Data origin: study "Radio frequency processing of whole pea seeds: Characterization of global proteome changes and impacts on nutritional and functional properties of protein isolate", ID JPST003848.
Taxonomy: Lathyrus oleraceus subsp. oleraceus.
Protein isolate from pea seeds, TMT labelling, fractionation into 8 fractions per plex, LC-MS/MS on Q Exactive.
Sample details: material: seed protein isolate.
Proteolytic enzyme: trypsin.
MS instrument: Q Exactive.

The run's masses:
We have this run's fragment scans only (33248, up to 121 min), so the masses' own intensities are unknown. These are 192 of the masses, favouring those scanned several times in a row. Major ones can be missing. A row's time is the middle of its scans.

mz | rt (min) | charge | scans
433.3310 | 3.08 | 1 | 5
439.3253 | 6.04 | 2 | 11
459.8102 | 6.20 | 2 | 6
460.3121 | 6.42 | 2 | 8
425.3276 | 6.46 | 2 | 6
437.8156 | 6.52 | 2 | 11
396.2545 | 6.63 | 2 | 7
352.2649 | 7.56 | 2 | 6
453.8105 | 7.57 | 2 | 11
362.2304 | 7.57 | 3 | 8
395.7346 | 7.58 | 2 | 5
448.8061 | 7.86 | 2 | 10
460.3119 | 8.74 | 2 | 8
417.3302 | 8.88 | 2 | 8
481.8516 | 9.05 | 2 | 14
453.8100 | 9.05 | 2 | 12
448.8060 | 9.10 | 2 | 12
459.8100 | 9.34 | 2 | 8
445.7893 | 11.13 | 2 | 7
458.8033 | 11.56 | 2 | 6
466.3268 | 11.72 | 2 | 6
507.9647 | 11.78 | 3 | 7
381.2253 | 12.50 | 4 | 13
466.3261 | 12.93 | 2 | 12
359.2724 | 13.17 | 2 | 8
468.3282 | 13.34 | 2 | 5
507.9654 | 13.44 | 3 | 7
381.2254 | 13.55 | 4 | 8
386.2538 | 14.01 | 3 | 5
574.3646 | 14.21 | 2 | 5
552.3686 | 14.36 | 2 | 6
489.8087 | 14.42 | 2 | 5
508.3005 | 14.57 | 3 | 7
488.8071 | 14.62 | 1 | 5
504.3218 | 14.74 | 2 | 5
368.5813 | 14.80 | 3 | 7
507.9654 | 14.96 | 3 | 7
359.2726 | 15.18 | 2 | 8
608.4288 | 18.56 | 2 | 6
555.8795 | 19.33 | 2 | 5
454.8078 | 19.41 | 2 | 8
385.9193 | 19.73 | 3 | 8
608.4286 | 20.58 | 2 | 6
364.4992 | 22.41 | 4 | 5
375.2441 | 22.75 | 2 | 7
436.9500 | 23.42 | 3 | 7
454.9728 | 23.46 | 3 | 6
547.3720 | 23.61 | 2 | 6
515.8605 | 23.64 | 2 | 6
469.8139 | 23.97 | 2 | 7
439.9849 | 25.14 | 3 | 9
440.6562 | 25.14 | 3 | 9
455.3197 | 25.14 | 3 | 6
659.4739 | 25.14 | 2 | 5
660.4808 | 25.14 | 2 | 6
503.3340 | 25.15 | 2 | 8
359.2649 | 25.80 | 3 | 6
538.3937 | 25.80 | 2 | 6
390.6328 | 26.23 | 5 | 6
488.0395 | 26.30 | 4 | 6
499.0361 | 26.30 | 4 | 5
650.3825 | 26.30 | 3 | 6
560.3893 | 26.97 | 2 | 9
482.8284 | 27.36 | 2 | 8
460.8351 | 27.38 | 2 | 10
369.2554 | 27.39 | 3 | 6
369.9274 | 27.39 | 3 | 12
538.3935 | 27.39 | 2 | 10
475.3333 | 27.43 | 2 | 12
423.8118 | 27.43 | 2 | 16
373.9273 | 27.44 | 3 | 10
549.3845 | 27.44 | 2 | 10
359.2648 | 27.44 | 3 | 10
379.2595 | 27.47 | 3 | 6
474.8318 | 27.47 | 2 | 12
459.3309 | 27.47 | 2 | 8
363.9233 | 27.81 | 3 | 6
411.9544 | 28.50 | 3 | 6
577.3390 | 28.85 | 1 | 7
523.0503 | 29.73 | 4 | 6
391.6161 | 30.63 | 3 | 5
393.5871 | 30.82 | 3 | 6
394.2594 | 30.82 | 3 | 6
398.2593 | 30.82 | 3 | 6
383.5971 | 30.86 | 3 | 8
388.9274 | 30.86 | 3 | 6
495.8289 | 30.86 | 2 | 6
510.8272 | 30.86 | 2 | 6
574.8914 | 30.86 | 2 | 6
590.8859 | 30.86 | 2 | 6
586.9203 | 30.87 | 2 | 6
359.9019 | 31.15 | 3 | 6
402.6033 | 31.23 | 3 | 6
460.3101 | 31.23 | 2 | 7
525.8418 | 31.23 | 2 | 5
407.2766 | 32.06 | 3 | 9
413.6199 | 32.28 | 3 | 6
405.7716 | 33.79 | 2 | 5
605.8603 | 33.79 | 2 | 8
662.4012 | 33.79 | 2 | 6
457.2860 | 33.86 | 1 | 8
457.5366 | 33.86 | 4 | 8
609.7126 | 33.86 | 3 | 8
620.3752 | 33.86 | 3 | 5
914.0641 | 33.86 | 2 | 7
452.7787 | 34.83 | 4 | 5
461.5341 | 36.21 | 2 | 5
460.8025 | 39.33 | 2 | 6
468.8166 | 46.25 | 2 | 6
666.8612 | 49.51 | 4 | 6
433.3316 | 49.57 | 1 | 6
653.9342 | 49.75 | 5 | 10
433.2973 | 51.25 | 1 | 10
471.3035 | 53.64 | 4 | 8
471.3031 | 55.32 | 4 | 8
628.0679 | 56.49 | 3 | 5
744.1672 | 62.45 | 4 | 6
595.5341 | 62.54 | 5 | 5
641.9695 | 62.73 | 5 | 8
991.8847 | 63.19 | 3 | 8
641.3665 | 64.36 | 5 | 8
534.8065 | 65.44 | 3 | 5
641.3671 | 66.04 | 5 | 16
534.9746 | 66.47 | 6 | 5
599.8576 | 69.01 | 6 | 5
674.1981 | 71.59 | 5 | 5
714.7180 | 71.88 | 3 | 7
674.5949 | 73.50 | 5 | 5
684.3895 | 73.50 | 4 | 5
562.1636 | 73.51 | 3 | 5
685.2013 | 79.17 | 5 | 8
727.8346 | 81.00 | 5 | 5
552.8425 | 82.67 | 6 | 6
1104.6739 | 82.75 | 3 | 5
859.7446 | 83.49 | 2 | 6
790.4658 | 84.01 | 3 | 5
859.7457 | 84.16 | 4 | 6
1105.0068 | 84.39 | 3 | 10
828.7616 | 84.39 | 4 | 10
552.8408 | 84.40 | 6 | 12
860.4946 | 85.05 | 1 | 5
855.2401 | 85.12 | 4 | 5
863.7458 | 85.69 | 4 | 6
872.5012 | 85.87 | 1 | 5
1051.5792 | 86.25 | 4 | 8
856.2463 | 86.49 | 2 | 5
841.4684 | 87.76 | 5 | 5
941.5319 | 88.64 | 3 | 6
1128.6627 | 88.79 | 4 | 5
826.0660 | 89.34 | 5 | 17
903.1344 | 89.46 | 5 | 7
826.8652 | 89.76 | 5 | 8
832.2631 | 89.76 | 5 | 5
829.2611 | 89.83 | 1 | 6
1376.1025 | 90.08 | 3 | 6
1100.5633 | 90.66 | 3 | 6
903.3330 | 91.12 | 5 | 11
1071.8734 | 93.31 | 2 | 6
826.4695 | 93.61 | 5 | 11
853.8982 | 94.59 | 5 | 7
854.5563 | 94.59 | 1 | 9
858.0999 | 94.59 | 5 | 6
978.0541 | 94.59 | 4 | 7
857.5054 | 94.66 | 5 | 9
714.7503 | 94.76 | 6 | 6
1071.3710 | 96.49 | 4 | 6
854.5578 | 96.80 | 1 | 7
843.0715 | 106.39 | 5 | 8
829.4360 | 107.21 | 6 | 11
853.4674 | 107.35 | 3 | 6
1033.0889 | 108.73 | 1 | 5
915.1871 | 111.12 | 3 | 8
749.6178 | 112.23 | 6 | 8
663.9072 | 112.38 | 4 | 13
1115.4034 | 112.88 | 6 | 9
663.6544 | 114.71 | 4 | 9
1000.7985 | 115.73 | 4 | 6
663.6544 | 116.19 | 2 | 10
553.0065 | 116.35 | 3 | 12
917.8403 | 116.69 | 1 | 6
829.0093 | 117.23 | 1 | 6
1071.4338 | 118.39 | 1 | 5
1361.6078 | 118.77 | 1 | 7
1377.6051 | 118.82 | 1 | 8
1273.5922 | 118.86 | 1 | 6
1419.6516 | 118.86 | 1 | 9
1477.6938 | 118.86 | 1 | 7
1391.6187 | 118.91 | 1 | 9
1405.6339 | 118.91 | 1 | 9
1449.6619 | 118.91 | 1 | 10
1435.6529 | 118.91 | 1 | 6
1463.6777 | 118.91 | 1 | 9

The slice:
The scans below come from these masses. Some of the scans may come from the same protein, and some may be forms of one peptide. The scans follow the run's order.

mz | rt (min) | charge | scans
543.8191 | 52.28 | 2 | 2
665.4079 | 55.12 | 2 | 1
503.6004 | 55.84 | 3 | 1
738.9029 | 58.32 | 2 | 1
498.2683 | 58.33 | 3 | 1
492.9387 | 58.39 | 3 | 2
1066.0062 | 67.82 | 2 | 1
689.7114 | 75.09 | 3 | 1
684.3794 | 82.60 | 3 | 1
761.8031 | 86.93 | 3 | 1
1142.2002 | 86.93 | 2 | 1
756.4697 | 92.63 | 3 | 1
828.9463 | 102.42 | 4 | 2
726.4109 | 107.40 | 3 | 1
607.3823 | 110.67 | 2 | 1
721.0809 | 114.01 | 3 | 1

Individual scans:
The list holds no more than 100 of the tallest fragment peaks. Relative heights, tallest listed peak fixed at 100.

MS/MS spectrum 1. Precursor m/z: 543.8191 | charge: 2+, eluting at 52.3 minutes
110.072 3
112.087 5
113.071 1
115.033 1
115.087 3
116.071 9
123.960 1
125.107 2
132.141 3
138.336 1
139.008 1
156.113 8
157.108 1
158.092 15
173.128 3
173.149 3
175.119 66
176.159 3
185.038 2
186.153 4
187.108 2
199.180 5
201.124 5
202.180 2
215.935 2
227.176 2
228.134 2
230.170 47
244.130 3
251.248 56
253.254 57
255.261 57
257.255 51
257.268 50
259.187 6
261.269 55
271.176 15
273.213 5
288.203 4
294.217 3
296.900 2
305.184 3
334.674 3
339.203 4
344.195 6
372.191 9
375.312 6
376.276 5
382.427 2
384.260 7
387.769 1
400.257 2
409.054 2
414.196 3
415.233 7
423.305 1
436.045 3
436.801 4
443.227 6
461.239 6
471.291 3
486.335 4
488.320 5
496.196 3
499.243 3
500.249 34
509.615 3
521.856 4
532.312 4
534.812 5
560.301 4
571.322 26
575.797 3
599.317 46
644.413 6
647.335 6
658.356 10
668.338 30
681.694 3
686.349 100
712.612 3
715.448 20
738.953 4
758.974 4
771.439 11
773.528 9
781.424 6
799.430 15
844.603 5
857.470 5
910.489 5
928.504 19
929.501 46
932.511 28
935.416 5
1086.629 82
Top hit: unassigned

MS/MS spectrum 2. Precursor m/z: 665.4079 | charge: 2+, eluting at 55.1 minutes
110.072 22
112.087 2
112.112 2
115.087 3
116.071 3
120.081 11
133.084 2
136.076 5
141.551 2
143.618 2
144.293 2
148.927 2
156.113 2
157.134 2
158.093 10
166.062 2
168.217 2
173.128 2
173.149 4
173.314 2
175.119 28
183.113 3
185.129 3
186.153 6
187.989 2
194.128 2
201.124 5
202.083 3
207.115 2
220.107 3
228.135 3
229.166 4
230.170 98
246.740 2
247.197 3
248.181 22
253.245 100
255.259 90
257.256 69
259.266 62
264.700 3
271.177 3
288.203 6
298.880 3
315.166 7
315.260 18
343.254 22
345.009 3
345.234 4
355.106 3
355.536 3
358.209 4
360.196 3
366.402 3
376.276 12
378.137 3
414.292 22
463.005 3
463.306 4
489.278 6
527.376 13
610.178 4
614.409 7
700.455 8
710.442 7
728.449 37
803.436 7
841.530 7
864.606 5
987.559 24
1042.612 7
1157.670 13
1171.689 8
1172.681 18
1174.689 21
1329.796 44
Top hit: (+229.16)-LALSNINSLR, confident
Labelled peaks: y1 (175.119), y2 (288.203), y4 (489.278), y7 (803.436), y9 (987.559), b1 (343.254), b2 (414.292), b3 (527.376), b4 (614.409), b5 (728.449), b6 (841.530), b8 (1042.612), y1-NH3 (158.093), y2-NH3 (271.177), y3-NH3 (358.209), b5-H2O (710.442), a1 (315.260), a5 (700.455), internal LSN (315.166), imm(R-NH3) (112.087), tag ion (230.170)

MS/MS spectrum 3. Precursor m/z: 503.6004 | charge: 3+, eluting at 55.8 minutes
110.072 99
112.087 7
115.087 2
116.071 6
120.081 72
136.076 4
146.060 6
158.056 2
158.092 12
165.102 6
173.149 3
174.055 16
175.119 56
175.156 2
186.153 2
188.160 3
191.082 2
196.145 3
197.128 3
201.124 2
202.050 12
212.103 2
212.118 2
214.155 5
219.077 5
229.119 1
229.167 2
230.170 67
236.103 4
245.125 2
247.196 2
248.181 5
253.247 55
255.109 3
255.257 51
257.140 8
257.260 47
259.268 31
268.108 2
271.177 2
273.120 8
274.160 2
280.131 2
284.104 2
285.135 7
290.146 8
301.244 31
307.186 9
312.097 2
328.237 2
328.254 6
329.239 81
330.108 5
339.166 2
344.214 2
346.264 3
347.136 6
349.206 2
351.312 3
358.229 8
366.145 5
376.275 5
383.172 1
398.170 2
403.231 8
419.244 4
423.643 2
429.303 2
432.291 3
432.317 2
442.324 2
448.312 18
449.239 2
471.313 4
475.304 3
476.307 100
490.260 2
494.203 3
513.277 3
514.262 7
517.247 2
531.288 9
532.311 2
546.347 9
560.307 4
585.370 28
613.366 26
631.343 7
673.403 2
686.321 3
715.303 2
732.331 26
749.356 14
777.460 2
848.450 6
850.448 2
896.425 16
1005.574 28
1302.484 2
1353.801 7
Top hit: (+229.16)-VFHFW(+31.99)QIDR, probable
Labelled peaks: y1 (175.119), y2 (290.146), y3 (403.231), y4 (531.288), y5 (749.356), y6 (896.425), y7^2 (517.247), b1 (329.239), b2 (476.307), b3 (613.366), b3^2 (307.186), y1-NH3 (158.092), y2-NH3 (273.120), y4-H2O (513.277), y4-NH3 (514.262), y4-H2O^2 (257.140), y5-NH3 (732.331), a1 (301.244), a2 (448.312), a3 (585.370), internal ID-CO (201.124), internal ID (229.119), internal FH (285.135), internal W(+31.99)Q (347.136), internal FW(+31.99) (366.145), internal FW(+31.99)Q (494.203), imm(H) (110.072), imm(R-NH3) (112.087), imm(F) (120.081), tag ion (230.170)

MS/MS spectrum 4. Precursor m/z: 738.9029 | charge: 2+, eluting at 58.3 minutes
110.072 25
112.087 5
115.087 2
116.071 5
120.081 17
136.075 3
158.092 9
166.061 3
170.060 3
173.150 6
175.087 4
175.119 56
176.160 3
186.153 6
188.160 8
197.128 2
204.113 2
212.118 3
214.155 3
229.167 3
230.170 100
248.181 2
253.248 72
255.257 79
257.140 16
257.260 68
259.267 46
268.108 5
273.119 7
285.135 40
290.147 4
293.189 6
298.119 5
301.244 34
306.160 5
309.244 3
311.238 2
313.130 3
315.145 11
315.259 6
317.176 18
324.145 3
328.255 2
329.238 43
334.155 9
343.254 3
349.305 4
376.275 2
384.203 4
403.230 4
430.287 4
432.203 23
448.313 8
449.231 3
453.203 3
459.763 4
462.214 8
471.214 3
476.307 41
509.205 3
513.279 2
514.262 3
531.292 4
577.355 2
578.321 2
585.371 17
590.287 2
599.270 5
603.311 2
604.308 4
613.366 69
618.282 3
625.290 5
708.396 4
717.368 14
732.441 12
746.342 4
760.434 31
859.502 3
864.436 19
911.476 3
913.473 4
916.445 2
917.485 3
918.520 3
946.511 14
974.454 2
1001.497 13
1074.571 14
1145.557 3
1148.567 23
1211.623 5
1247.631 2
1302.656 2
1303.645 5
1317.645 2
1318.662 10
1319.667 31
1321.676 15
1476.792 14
Against scan 3, the neutral mass is about 31.99 Da lighter. Shared peaks include that scan's b1, b2, b3, y1, y2, y3 and y4. Moved by the same mass: scan 3's y5 to 717.368, y6 to 864.436.
Top hit: (+229.16)-VFHFWQIDR, confident
Labelled peaks: y1 (175.119), y2 (290.147), y3 (403.230), y4 (531.292), y5 (717.368), y6 (864.436), y7 (1001.497), y8 (1148.567), b1 (329.238), b2 (476.307), b3 (613.366), b4 (760.434), b5 (946.511), b6 (1074.571), y1-NH3 (158.092), y2-NH3 (273.119), y4-H2O (513.279), y4-NH3 (514.262), y4-H2O^2 (257.140), a1 (301.244), a2 (448.313), a3 (585.371), a4 (732.441), a5 (918.520), parent (1476.792), internal FHF (432.203), internal FWQ (462.214), internal HFW (471.214), internal HFWQ (599.270), internal FHFW (618.282), imm(H) (110.072), imm(R-NH3) (112.087), imm(F) (120.081), tag ion (230.170)

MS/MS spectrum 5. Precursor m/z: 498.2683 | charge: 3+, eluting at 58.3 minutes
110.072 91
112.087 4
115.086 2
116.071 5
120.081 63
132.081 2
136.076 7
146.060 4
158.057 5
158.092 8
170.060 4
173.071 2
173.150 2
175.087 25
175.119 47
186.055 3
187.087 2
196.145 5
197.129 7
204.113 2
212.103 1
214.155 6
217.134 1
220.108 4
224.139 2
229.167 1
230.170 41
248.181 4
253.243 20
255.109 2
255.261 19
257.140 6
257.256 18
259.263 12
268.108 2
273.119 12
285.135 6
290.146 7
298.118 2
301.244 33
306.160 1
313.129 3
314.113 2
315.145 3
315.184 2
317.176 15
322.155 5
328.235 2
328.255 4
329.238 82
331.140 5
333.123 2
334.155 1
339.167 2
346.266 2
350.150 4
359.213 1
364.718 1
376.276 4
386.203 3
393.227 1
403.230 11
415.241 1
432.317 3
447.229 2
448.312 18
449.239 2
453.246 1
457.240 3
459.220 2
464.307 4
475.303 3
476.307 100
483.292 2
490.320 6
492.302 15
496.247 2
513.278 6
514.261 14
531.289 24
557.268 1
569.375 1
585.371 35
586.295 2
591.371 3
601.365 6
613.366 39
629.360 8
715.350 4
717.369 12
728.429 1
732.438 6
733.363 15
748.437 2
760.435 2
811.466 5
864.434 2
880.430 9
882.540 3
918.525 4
Against scan 4, the neutral mass is about 15.99 Da heavier. Shared peaks include that scan's b1, b2, b3, b4, y1, y2, y3 and y4. Moved by the same mass: that scan's y5 to 733.363, y6 to 880.430.
Top hit: (+229.16)-VFHFW(+15.99)QIDR, likely
Labelled peaks: y1 (175.119), y2 (290.146), y3 (403.230), y4 (531.289), y5 (733.363), y6 (880.430), b1 (329.238), b2 (476.307), b3 (613.366), b4 (760.435), y1-NH3 (158.092), y2-NH3 (273.119), y3-NH3 (386.203), y4-H2O (513.278), y4-NH3 (514.261), y4-H2O^2 (257.140), y5-H2O (715.350), a1 (301.244), a2 (448.312), a3 (585.371), a4 (732.438), internal FH (285.135), internal FW(+15.99)-CO (322.155), internal W(+15.99)Q (331.140), internal FW(+15.99) (350.150), imm(H) (110.072), imm(R-NH3) (112.087), imm(F) (120.081), tag ion (230.170)

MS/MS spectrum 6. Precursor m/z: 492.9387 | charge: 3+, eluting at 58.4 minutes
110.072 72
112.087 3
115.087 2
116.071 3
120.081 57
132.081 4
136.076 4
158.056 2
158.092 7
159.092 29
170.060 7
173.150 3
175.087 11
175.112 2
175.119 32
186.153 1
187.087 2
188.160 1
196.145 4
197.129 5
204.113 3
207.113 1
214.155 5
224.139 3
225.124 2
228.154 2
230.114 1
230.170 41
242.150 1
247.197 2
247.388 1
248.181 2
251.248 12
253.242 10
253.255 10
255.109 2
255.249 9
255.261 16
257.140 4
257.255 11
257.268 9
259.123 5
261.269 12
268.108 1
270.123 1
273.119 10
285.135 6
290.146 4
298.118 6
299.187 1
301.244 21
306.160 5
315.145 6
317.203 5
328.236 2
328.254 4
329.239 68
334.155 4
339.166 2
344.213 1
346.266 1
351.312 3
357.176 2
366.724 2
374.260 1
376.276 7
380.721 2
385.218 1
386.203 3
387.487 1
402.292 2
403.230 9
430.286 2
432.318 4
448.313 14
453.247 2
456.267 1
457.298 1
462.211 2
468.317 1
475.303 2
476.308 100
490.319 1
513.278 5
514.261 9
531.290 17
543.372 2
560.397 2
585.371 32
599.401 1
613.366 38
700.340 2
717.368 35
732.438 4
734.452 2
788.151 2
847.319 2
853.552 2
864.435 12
Same neutral mass as scan 4, at another charge and at about the same time. Shared peaks include that scan's b2, b3, y1, y2, y3, y4, y5 and y6.
Top hit: (+229.16)-VFHFWQIDR, confident
Labelled peaks: y1 (175.119), y2 (290.146), y3 (403.230), y4 (531.290), y5 (717.368), y6 (864.435), b1 (329.239), b2 (476.308), b3 (613.366), b4^2 (380.721), y1-NH3 (158.092), y2-NH3 (273.119), y3-H2O (385.218), y3-NH3 (386.203), y4-H2O (513.278), y4-NH3 (514.261), y4-H2O^2 (257.140), y5-NH3 (700.340), a1 (301.244), a2 (448.313), a3 (585.371), internal QI-CO (214.155), internal QI (242.150), internal FH (285.135), internal FW-CO (306.160), internal WQ (315.145), internal FW (334.155), internal QID (357.176), internal FWQ (462.211), imm(H) (110.072), imm(R-NH3) (112.087), imm(F) (120.081), imm(W) (159.092), tag ion (230.170)

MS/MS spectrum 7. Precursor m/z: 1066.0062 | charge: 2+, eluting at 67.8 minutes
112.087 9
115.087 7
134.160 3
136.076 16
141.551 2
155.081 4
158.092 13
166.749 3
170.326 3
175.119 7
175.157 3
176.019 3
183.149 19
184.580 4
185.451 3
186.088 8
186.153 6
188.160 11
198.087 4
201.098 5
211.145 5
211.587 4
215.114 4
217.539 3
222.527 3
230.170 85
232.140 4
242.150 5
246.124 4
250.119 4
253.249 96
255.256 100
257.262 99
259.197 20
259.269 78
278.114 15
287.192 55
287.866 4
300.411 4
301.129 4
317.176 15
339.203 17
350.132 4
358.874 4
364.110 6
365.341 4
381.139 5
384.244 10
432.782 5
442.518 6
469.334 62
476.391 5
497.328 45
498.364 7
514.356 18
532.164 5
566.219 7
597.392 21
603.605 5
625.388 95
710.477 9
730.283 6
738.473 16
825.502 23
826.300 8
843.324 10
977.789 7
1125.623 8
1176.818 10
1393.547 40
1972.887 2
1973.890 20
Top hit: [+229.1629]-GPIQISWNYNYGQC[+45.9877]GR, probable
Labelled peaks: y1 (175.119), y2 (232.140), y3 (381.139), y5 (566.219), y7 (843.324), y11 (1393.547), b1 (287.192), b2 (384.244), b3 (497.328), b4 (625.388), b5 (738.473), b6 (825.502), b8 (1125.623), y1-NH3 (158.092), y2-NH3 (215.114), y3-NH3 (364.110), y7-NH3 (826.300), a1 (259.197), a3 (469.334), a4 (597.392), a5 (710.477), internal PIQ (339.203), imm(R-NH3) (112.087), imm(Y) (136.076), tag ion (230.170)

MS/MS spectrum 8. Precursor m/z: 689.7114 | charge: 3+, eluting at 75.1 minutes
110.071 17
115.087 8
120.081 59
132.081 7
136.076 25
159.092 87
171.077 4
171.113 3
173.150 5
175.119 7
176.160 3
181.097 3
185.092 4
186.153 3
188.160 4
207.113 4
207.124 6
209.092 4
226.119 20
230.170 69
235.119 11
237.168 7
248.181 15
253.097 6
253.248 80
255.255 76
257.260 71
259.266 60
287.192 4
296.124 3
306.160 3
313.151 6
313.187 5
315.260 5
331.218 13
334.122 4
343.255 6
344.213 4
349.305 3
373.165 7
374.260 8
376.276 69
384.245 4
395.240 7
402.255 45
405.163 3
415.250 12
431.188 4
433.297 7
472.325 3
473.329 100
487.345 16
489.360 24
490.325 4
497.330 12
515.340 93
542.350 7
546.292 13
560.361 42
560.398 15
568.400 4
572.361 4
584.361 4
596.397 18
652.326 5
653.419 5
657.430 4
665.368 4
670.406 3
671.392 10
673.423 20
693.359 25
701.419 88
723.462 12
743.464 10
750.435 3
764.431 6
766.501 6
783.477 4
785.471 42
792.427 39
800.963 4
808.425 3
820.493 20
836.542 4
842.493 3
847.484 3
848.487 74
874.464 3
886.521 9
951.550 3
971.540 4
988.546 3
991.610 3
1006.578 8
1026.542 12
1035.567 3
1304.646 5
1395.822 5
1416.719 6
Top hit: (+229.16)-TALWFWM(+15.99)TPQSPK(+229.16), probable or (+229.16)-TALWFW(+15.99)MTPQSPK(+229.16), unlikely
Localization is not certain.
Labelled peaks (top candidate): y1 (376.276), y2 (473.329), y2^2 (237.168), y3 (560.361), y5 (785.471), y6 (886.521), b1 (331.218), b2 (402.255), b3 (515.340), b4 (701.419), b5 (848.487), y3-H2O (542.350), y4-H2O (670.406), y4-NH3 (671.392), b2-H2O (384.245), b3-H2O (497.330), a2 (374.260), a3 (487.345), a4 (673.423), a5 (820.493), internal SP (185.092), internal PQ (226.119), internal PQS (313.151), internal WM(+15.99) (334.122), imm(F) (120.081), imm(W) (159.092), tag ion (230.170)

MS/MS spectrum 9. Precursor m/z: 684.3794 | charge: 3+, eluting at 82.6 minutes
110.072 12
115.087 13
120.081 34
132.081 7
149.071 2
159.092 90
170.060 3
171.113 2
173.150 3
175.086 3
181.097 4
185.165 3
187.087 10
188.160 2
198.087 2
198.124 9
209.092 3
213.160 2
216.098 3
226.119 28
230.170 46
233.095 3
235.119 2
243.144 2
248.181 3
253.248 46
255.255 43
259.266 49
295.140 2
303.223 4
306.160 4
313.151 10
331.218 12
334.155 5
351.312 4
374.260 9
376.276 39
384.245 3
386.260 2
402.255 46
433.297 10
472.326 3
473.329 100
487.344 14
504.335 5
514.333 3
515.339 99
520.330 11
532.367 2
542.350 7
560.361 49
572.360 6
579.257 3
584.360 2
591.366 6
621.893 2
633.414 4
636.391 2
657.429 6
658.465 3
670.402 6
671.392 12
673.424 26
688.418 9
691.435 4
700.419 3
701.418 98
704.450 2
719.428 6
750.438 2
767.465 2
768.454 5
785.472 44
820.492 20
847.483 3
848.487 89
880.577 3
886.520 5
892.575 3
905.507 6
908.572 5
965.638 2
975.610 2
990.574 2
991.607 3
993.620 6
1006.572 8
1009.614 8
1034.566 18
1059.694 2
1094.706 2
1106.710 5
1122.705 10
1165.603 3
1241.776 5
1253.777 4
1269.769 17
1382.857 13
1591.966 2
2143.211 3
Relative to scan 8, the neutral mass is about 16.00 Da lighter. Shared peaks include that scan's b3, b4, b5, y1, y2, y3, y5 and y6.
Top hit: (+229.16)-TALWFWMTPQSPK(+229.16), confident
Labelled peaks: y1 (376.276), y2 (473.329), y3 (560.361), y4 (688.418), y5 (785.472), y6 (886.520), b1 (331.218), b2 (402.255), b3 (515.339), b4 (701.418), b5 (848.487), b6 (1034.566), b7 (1165.603), y3-H2O (542.350), y4-H2O (670.402), y4-NH3 (671.392), y5-H2O (767.465), b2-H2O (384.245), a1 (303.223), a2 (374.260), a3 (487.344), a4 (673.424), a5 (820.492), a6 (1006.572), internal QS-H2O (198.087), internal PQ-CO (198.124), internal QS (216.098), internal PQ (226.119), internal MT (233.095), internal PQS-H2O (295.140), internal WF-CO (306.160), internal PQS (313.151), internal WF (334.155), imm(F) (120.081), imm(W) (159.092), tag ion (230.170)

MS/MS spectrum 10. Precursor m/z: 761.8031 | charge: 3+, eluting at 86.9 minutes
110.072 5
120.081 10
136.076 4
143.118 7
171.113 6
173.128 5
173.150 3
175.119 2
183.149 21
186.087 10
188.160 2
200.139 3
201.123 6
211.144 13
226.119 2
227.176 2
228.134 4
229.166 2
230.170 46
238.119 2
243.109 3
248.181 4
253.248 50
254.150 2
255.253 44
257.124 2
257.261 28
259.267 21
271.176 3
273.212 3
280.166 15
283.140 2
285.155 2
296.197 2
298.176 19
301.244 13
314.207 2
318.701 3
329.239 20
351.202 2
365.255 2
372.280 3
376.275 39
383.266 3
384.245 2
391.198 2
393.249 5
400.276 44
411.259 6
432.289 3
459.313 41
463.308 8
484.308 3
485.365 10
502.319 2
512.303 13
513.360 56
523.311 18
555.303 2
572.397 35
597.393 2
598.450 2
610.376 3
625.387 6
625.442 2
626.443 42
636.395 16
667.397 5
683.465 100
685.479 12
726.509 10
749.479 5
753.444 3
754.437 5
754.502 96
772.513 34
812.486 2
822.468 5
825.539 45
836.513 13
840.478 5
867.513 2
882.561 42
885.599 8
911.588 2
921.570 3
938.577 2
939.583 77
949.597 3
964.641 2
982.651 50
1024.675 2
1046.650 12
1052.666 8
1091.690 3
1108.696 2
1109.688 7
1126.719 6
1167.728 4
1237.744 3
Top hit: (+229.16)-VAILGAAGGIGQPLSLLM(+15.99)K(+229.16), confident
Labelled peaks: y1 (376.275), y2 (523.311), y3 (636.395), y3^2 (318.701), y4 (749.479), y5 (836.513), y6 (949.597), y7 (1046.650), b1 (329.239), b2 (400.276), b3 (513.360), b4 (626.443), b5 (683.465), b6 (754.502), b7 (825.539), b8 (882.561), b9 (939.583), b10 (1052.666), b11 (1109.688), b12 (1237.744), y2-CH4SO (459.313), y3-CH4SO (572.397), y4-CH4SO (685.479), y5-CH4SO (772.513), y6-CH4SO (885.599), y7-CH4SO (982.651), y9-CH4SO (1167.728), b9-H2O (921.570), a1 (301.244), a2 (372.280), a3 (485.365), a4 (598.450), a6 (726.509), a9 (911.588), a10 (1024.675), internal LG-CO (143.118), internal LG (171.113), internal LS-CO (173.128), internal PL-CO (183.149), internal GQ (186.087), internal LS (201.123), internal PL (211.144), internal QP (226.119), internal IL (227.176), internal GGI (228.134), internal GAAG (257.124), internal PLS-H2O (280.166), internal GQP (283.140), internal GGIG (285.155), internal LSL-H2O (296.197), internal PLS (298.176), internal LSL (314.207), internal PLSL (411.259), tag ion (230.170)

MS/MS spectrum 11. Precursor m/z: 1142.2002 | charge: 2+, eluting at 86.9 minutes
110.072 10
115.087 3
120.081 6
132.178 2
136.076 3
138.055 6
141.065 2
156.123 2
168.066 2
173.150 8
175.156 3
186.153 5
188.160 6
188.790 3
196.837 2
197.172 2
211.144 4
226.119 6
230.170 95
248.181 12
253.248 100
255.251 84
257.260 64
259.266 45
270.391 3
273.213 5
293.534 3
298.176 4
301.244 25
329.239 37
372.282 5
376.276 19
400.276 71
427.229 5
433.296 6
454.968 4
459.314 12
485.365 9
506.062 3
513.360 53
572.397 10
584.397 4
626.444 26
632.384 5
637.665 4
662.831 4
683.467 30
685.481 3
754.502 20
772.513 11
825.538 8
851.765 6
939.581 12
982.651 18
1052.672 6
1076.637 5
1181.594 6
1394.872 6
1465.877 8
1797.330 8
Same neutral mass as scan 10, in a different charge state and at about the same time. Recurring here: scan 10's b3, b4, b5, b6, b7, b9, b10 and y1.
Top hit: (+229.16)-VAILGAAGGIGQPLSLLM(+15.99)K(+229.16), confident
Labelled peaks: y1 (376.276), b1 (329.239), b2 (400.276), b3 (513.360), b4 (626.444), b5 (683.467), b6 (754.502), b7 (825.538), b9 (939.581), b10 (1052.672), y2-CH4SO (459.314), y3-CH4SO (572.397), y4-CH4SO (685.481), y5-CH4SO (772.513), y7-CH4SO (982.651), a1 (301.244), a2 (372.282), a3 (485.365), internal PLS (298.176), tag ion (230.170)

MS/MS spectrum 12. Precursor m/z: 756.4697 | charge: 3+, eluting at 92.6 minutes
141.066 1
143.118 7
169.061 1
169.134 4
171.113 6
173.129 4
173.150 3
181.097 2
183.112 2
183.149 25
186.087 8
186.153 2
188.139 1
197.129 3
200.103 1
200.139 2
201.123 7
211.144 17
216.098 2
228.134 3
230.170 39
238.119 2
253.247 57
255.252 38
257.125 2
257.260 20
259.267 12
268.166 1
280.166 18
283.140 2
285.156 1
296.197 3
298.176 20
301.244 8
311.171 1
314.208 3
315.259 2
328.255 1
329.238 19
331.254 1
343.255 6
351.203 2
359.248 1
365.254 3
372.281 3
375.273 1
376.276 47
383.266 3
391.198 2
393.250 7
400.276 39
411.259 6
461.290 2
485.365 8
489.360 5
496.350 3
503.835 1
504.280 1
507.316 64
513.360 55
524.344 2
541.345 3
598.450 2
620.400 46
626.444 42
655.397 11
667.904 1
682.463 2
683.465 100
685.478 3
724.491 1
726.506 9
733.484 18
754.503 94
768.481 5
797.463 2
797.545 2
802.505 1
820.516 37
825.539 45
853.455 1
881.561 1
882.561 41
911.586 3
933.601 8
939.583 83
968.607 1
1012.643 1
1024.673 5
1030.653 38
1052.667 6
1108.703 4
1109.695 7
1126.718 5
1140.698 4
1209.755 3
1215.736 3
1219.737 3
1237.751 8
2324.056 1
Relative to scan 11, the neutral mass is about 16.00 Da lighter. Recurring here: scan 11's b3, b4, b5, b6, b7, b9, b10 and y1.
Top hit: (+229.16)-VAILGAAGGIGQPLSLLMK(+229.16), confident
Labelled peaks: y1 (376.276), y2 (507.316), y3 (620.400), y4 (733.484), y5 (820.516), y6 (933.601), y7 (1030.653), y9 (1215.736), b1 (329.238), b2 (400.276), b3 (513.360), b4 (626.444), b5 (683.465), b6 (754.503), b7 (825.539), b8 (882.561), b9 (939.583), b10 (1052.667), b11 (1109.695), b12 (1237.751), y1-NH3 (359.248), y5-H2O (802.505), y7-H2O (1012.643), y8-H2O (1140.698), b12-H2O (1219.737), a1 (301.244), a2 (372.281), a3 (485.365), a4 (598.450), a6 (726.506), a7 (797.545), a9 (911.586), a10 (1024.673), a12 (1209.755), internal LG-CO (143.118), internal LG (171.113), internal LS-CO (173.129), internal LS-H2O (183.112), internal PL-CO (183.149), internal GQ (186.087), internal GAA (200.103), internal LS (201.123), internal PL (211.144), internal GGI (228.134), internal GAAG (257.125), internal PLS-H2O (280.166), internal GQP (283.140), internal GGIG (285.156), internal LSL-H2O (296.197), internal PLS (298.176), internal LSL (314.208), internal PLSL (411.259), internal PLSLL (524.344), tag ion (230.170)

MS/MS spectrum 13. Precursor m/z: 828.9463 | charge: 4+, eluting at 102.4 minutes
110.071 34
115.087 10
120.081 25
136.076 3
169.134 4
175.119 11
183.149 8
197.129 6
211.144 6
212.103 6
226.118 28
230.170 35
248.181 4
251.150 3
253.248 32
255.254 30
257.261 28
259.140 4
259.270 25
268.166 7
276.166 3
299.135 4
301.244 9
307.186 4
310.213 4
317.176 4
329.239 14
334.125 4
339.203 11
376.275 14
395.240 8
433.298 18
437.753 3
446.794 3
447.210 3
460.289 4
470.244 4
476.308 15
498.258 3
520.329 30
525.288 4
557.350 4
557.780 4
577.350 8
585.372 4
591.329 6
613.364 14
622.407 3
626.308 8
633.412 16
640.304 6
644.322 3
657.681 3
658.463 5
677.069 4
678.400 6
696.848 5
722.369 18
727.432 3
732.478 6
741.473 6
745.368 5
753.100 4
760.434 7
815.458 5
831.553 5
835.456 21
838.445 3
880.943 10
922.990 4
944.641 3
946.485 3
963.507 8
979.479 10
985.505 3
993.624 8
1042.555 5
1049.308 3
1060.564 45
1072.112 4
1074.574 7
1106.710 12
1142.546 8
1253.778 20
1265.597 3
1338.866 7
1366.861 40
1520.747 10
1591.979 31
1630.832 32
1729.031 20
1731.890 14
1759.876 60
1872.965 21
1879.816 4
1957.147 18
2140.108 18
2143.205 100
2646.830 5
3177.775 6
Against scan 6, this peptide measures about 1835.96 Da heavier. The peaks in common include that scan's b1, b2, b3 and y1.
Top hit: (+229.16)-VFHFWQIDRGDELPLGIPQLMMALTR, confident
Labelled peaks: y1 (175.119), y2 (276.166), y4 (460.289), y5 (591.329), y6 (722.369), y7 (835.456), y8 (963.507), y9 (1060.564), y24^3 (946.485), b1 (329.239), b2 (476.308), b3 (613.364), b3^2 (307.186), b4 (760.434), b6 (1074.574), b11 (1630.832), b12 (1759.876), b13 (1872.965), b14^2 (985.505), b16 (2140.108), y2-NH3 (259.140), y9-H2O (1042.555), a1 (301.244), a3 (585.372), a12 (1731.890), internal PLG (268.166), internal MMA (334.125), internal IPQ (339.203), internal LMMA (447.210), internal PQLM (470.244), imm(H) (110.071), imm(F) (120.081), tag ion (230.170)

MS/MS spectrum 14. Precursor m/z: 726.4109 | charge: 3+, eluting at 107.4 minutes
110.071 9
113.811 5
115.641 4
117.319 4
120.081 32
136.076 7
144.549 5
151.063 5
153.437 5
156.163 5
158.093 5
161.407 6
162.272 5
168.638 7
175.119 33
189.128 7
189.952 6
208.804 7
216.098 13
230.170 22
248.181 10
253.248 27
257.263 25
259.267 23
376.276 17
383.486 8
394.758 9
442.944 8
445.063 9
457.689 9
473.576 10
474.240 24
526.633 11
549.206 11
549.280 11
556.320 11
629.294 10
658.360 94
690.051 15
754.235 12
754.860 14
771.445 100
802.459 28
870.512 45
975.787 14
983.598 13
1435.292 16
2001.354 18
Top hit: (+229.16)-EDIAIVLISQFVANM(+15.99)IR, probable
Labelled peaks: y1 (175.119), y4 (549.280), b2 (474.240), b4 (658.360), b5 (771.445), b6 (870.512), b7 (983.598), y1-NH3 (158.093), y5-CH4SO (556.320), y7-CH4SO (802.459), internal SQ (216.098), imm(F) (120.081), tag ion (230.170)

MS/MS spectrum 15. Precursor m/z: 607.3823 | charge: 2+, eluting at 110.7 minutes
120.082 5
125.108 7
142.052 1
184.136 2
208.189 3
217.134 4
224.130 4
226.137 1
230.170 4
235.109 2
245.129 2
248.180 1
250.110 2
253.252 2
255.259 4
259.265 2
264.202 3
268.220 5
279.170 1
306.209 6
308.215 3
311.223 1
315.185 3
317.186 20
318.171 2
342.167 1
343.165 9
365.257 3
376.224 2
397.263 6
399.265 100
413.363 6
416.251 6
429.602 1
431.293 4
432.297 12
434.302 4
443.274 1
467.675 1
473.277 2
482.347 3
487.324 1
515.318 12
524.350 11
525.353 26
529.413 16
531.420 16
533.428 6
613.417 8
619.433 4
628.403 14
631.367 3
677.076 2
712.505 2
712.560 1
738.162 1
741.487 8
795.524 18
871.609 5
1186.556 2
Top hit: (+229.16)-WVILPPFL, probable
Labelled peaks: y2 (279.170), y3 (376.224), y4 (473.277), b1 (416.251), b2 (515.318), b3 (628.403), b4 (741.487), a2 (487.324), imm(F) (120.082), tag ion (230.170)

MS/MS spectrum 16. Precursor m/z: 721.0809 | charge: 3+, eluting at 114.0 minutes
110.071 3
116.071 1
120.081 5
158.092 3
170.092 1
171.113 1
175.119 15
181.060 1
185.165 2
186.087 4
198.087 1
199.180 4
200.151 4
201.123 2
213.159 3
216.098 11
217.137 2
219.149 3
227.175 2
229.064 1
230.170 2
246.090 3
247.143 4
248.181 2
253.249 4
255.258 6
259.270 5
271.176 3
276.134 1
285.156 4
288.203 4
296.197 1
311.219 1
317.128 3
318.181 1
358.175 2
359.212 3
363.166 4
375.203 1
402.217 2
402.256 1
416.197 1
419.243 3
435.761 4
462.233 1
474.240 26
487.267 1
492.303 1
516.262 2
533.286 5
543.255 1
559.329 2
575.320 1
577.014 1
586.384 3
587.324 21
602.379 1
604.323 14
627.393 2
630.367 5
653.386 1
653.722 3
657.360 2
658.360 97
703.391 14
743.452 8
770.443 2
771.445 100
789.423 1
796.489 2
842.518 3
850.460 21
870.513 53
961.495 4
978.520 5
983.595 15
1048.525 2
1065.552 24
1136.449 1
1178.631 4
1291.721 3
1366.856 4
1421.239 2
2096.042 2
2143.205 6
Relative to scan 14, the neutral mass is about 15.99 Da lighter. The peaks in common include that scan's b2, b4, b5, b6, b7 and y1. Shifted by that mass: that scan's y4 to 533.286.
Top hit: (+229.16)-EDIAIVLISQFVANMIR, confident
Labelled peaks: y1 (175.119), y2 (288.203), y3 (419.243), y4 (533.286), y5 (604.323), y6 (703.391), y7 (850.460), y8 (978.520), y9 (1065.552), y10 (1178.631), y11 (1291.721), b1 (359.212), b2 (474.240), b3 (587.324), b4 (658.360), b5 (771.445), b6 (870.513), b7 (983.595), y1-NH3 (158.092), y2-NH3 (271.176), y3-NH3 (402.217), y4-NH3 (516.262), y8-NH3 (961.495), y9-NH3 (1048.525), a3 (559.329), a4 (630.367), a5 (743.452), a6 (842.518), internal VA (171.113), internal IV-CO (185.165), internal AN (186.087), internal SQ-H2O (198.087), internal LI-CO (199.180), internal IS (201.123), internal IV (213.159), internal SQ (216.098), internal FV-CO (219.149), internal LI (227.175), internal NM (246.090), internal FV (247.143), internal QF (276.134), internal VAN (285.156), internal ANM (317.128), internal FVA (318.181), internal SQF (363.166), internal QFV (375.203), internal VANM (416.197), internal SQFV (462.233), imm(F) (120.081), tag ion (230.170)

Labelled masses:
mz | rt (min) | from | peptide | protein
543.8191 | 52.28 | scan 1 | unlabelled | -
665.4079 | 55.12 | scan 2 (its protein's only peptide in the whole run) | (+229.16)-LALSNINSLR | Peroxidase (A0A9D4VX63) (rests on one peptide)
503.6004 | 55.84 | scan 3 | (+229.16)-VFHFW(+31.99)QIDR | Oil body-associated protein 1A (A0A9D4WRN6)
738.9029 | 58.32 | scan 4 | (+229.16)-VFHFWQIDR | Oil body-associated protein 1A (A0A9D4WRN6)
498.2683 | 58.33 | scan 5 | (+229.16)-VFHFW(+15.99)QIDR (uncertain) | Oil body-associated protein 1A (A0A9D4WRN6), if the peptide is right
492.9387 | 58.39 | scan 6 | (+229.16)-VFHFWQIDR | Oil body-associated protein 1A (A0A9D4WRN6)
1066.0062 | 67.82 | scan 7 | [+229.1629]-GPIQISWNYNYGQC[+45.9877]GR | CHI2
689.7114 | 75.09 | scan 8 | (+229.16)-TALWFWM(+15.99)TPQSPK(+229.16) (site uncertain) | CHI2
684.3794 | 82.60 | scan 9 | (+229.16)-TALWFWMTPQSPK(+229.16) | CHI2
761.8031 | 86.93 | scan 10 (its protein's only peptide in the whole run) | (+229.16)-VAILGAAGGIGQPLSLLM(+15.99)K(+229.16) | Malate dehydrogenase (A0A9D5AQ33) (rests on one peptide)
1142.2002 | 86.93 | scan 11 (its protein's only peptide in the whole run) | (+229.16)-VAILGAAGGIGQPLSLLM(+15.99)K(+229.16) | Malate dehydrogenase (A0A9D5AQ33) (rests on one peptide)
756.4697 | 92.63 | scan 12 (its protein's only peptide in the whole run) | (+229.16)-VAILGAAGGIGQPLSLLMK(+229.16) | Malate dehydrogenase (A0A9D5AQ33) (rests on one peptide)
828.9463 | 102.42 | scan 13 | (+229.16)-VFHFWQIDRGDELPLGIPQLMMALTR | Oil body-associated protein 1A (A0A9D4WRN6)
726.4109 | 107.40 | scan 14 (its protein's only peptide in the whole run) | (+229.16)-EDIAIVLISQFVANM(+15.99)IR | V-type proton ATPase subunit F (A0A9D4VMC4) (rests on one peptide)
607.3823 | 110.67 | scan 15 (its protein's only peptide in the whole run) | (+229.16)-WVILPPFL | 3-oxo-5-alpha-steroid 4-dehydrogenase C-terminal domain-containing protein (A0A9D4Y6G0) (rests on one peptide)
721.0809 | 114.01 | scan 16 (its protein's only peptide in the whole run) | (+229.16)-EDIAIVLISQFVANMIR | V-type proton ATPase subunit F (A0A9D4VMC4) (rests on one peptide)

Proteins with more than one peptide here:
- Scans 3, 4, 6 and 13: 2 peptides of Oil body-associated protein 1A (KIW84_052913, A0A9D4WRN6). These scans cover residues 143-168 of its 239 residues. Scan 5 may belong here too.
- Scans 7, 8 and 9: 2 peptides of Endochitinase A2 (CHI2, P21226). These scans cover residues 180-195 and 218-230 of its 324 residues.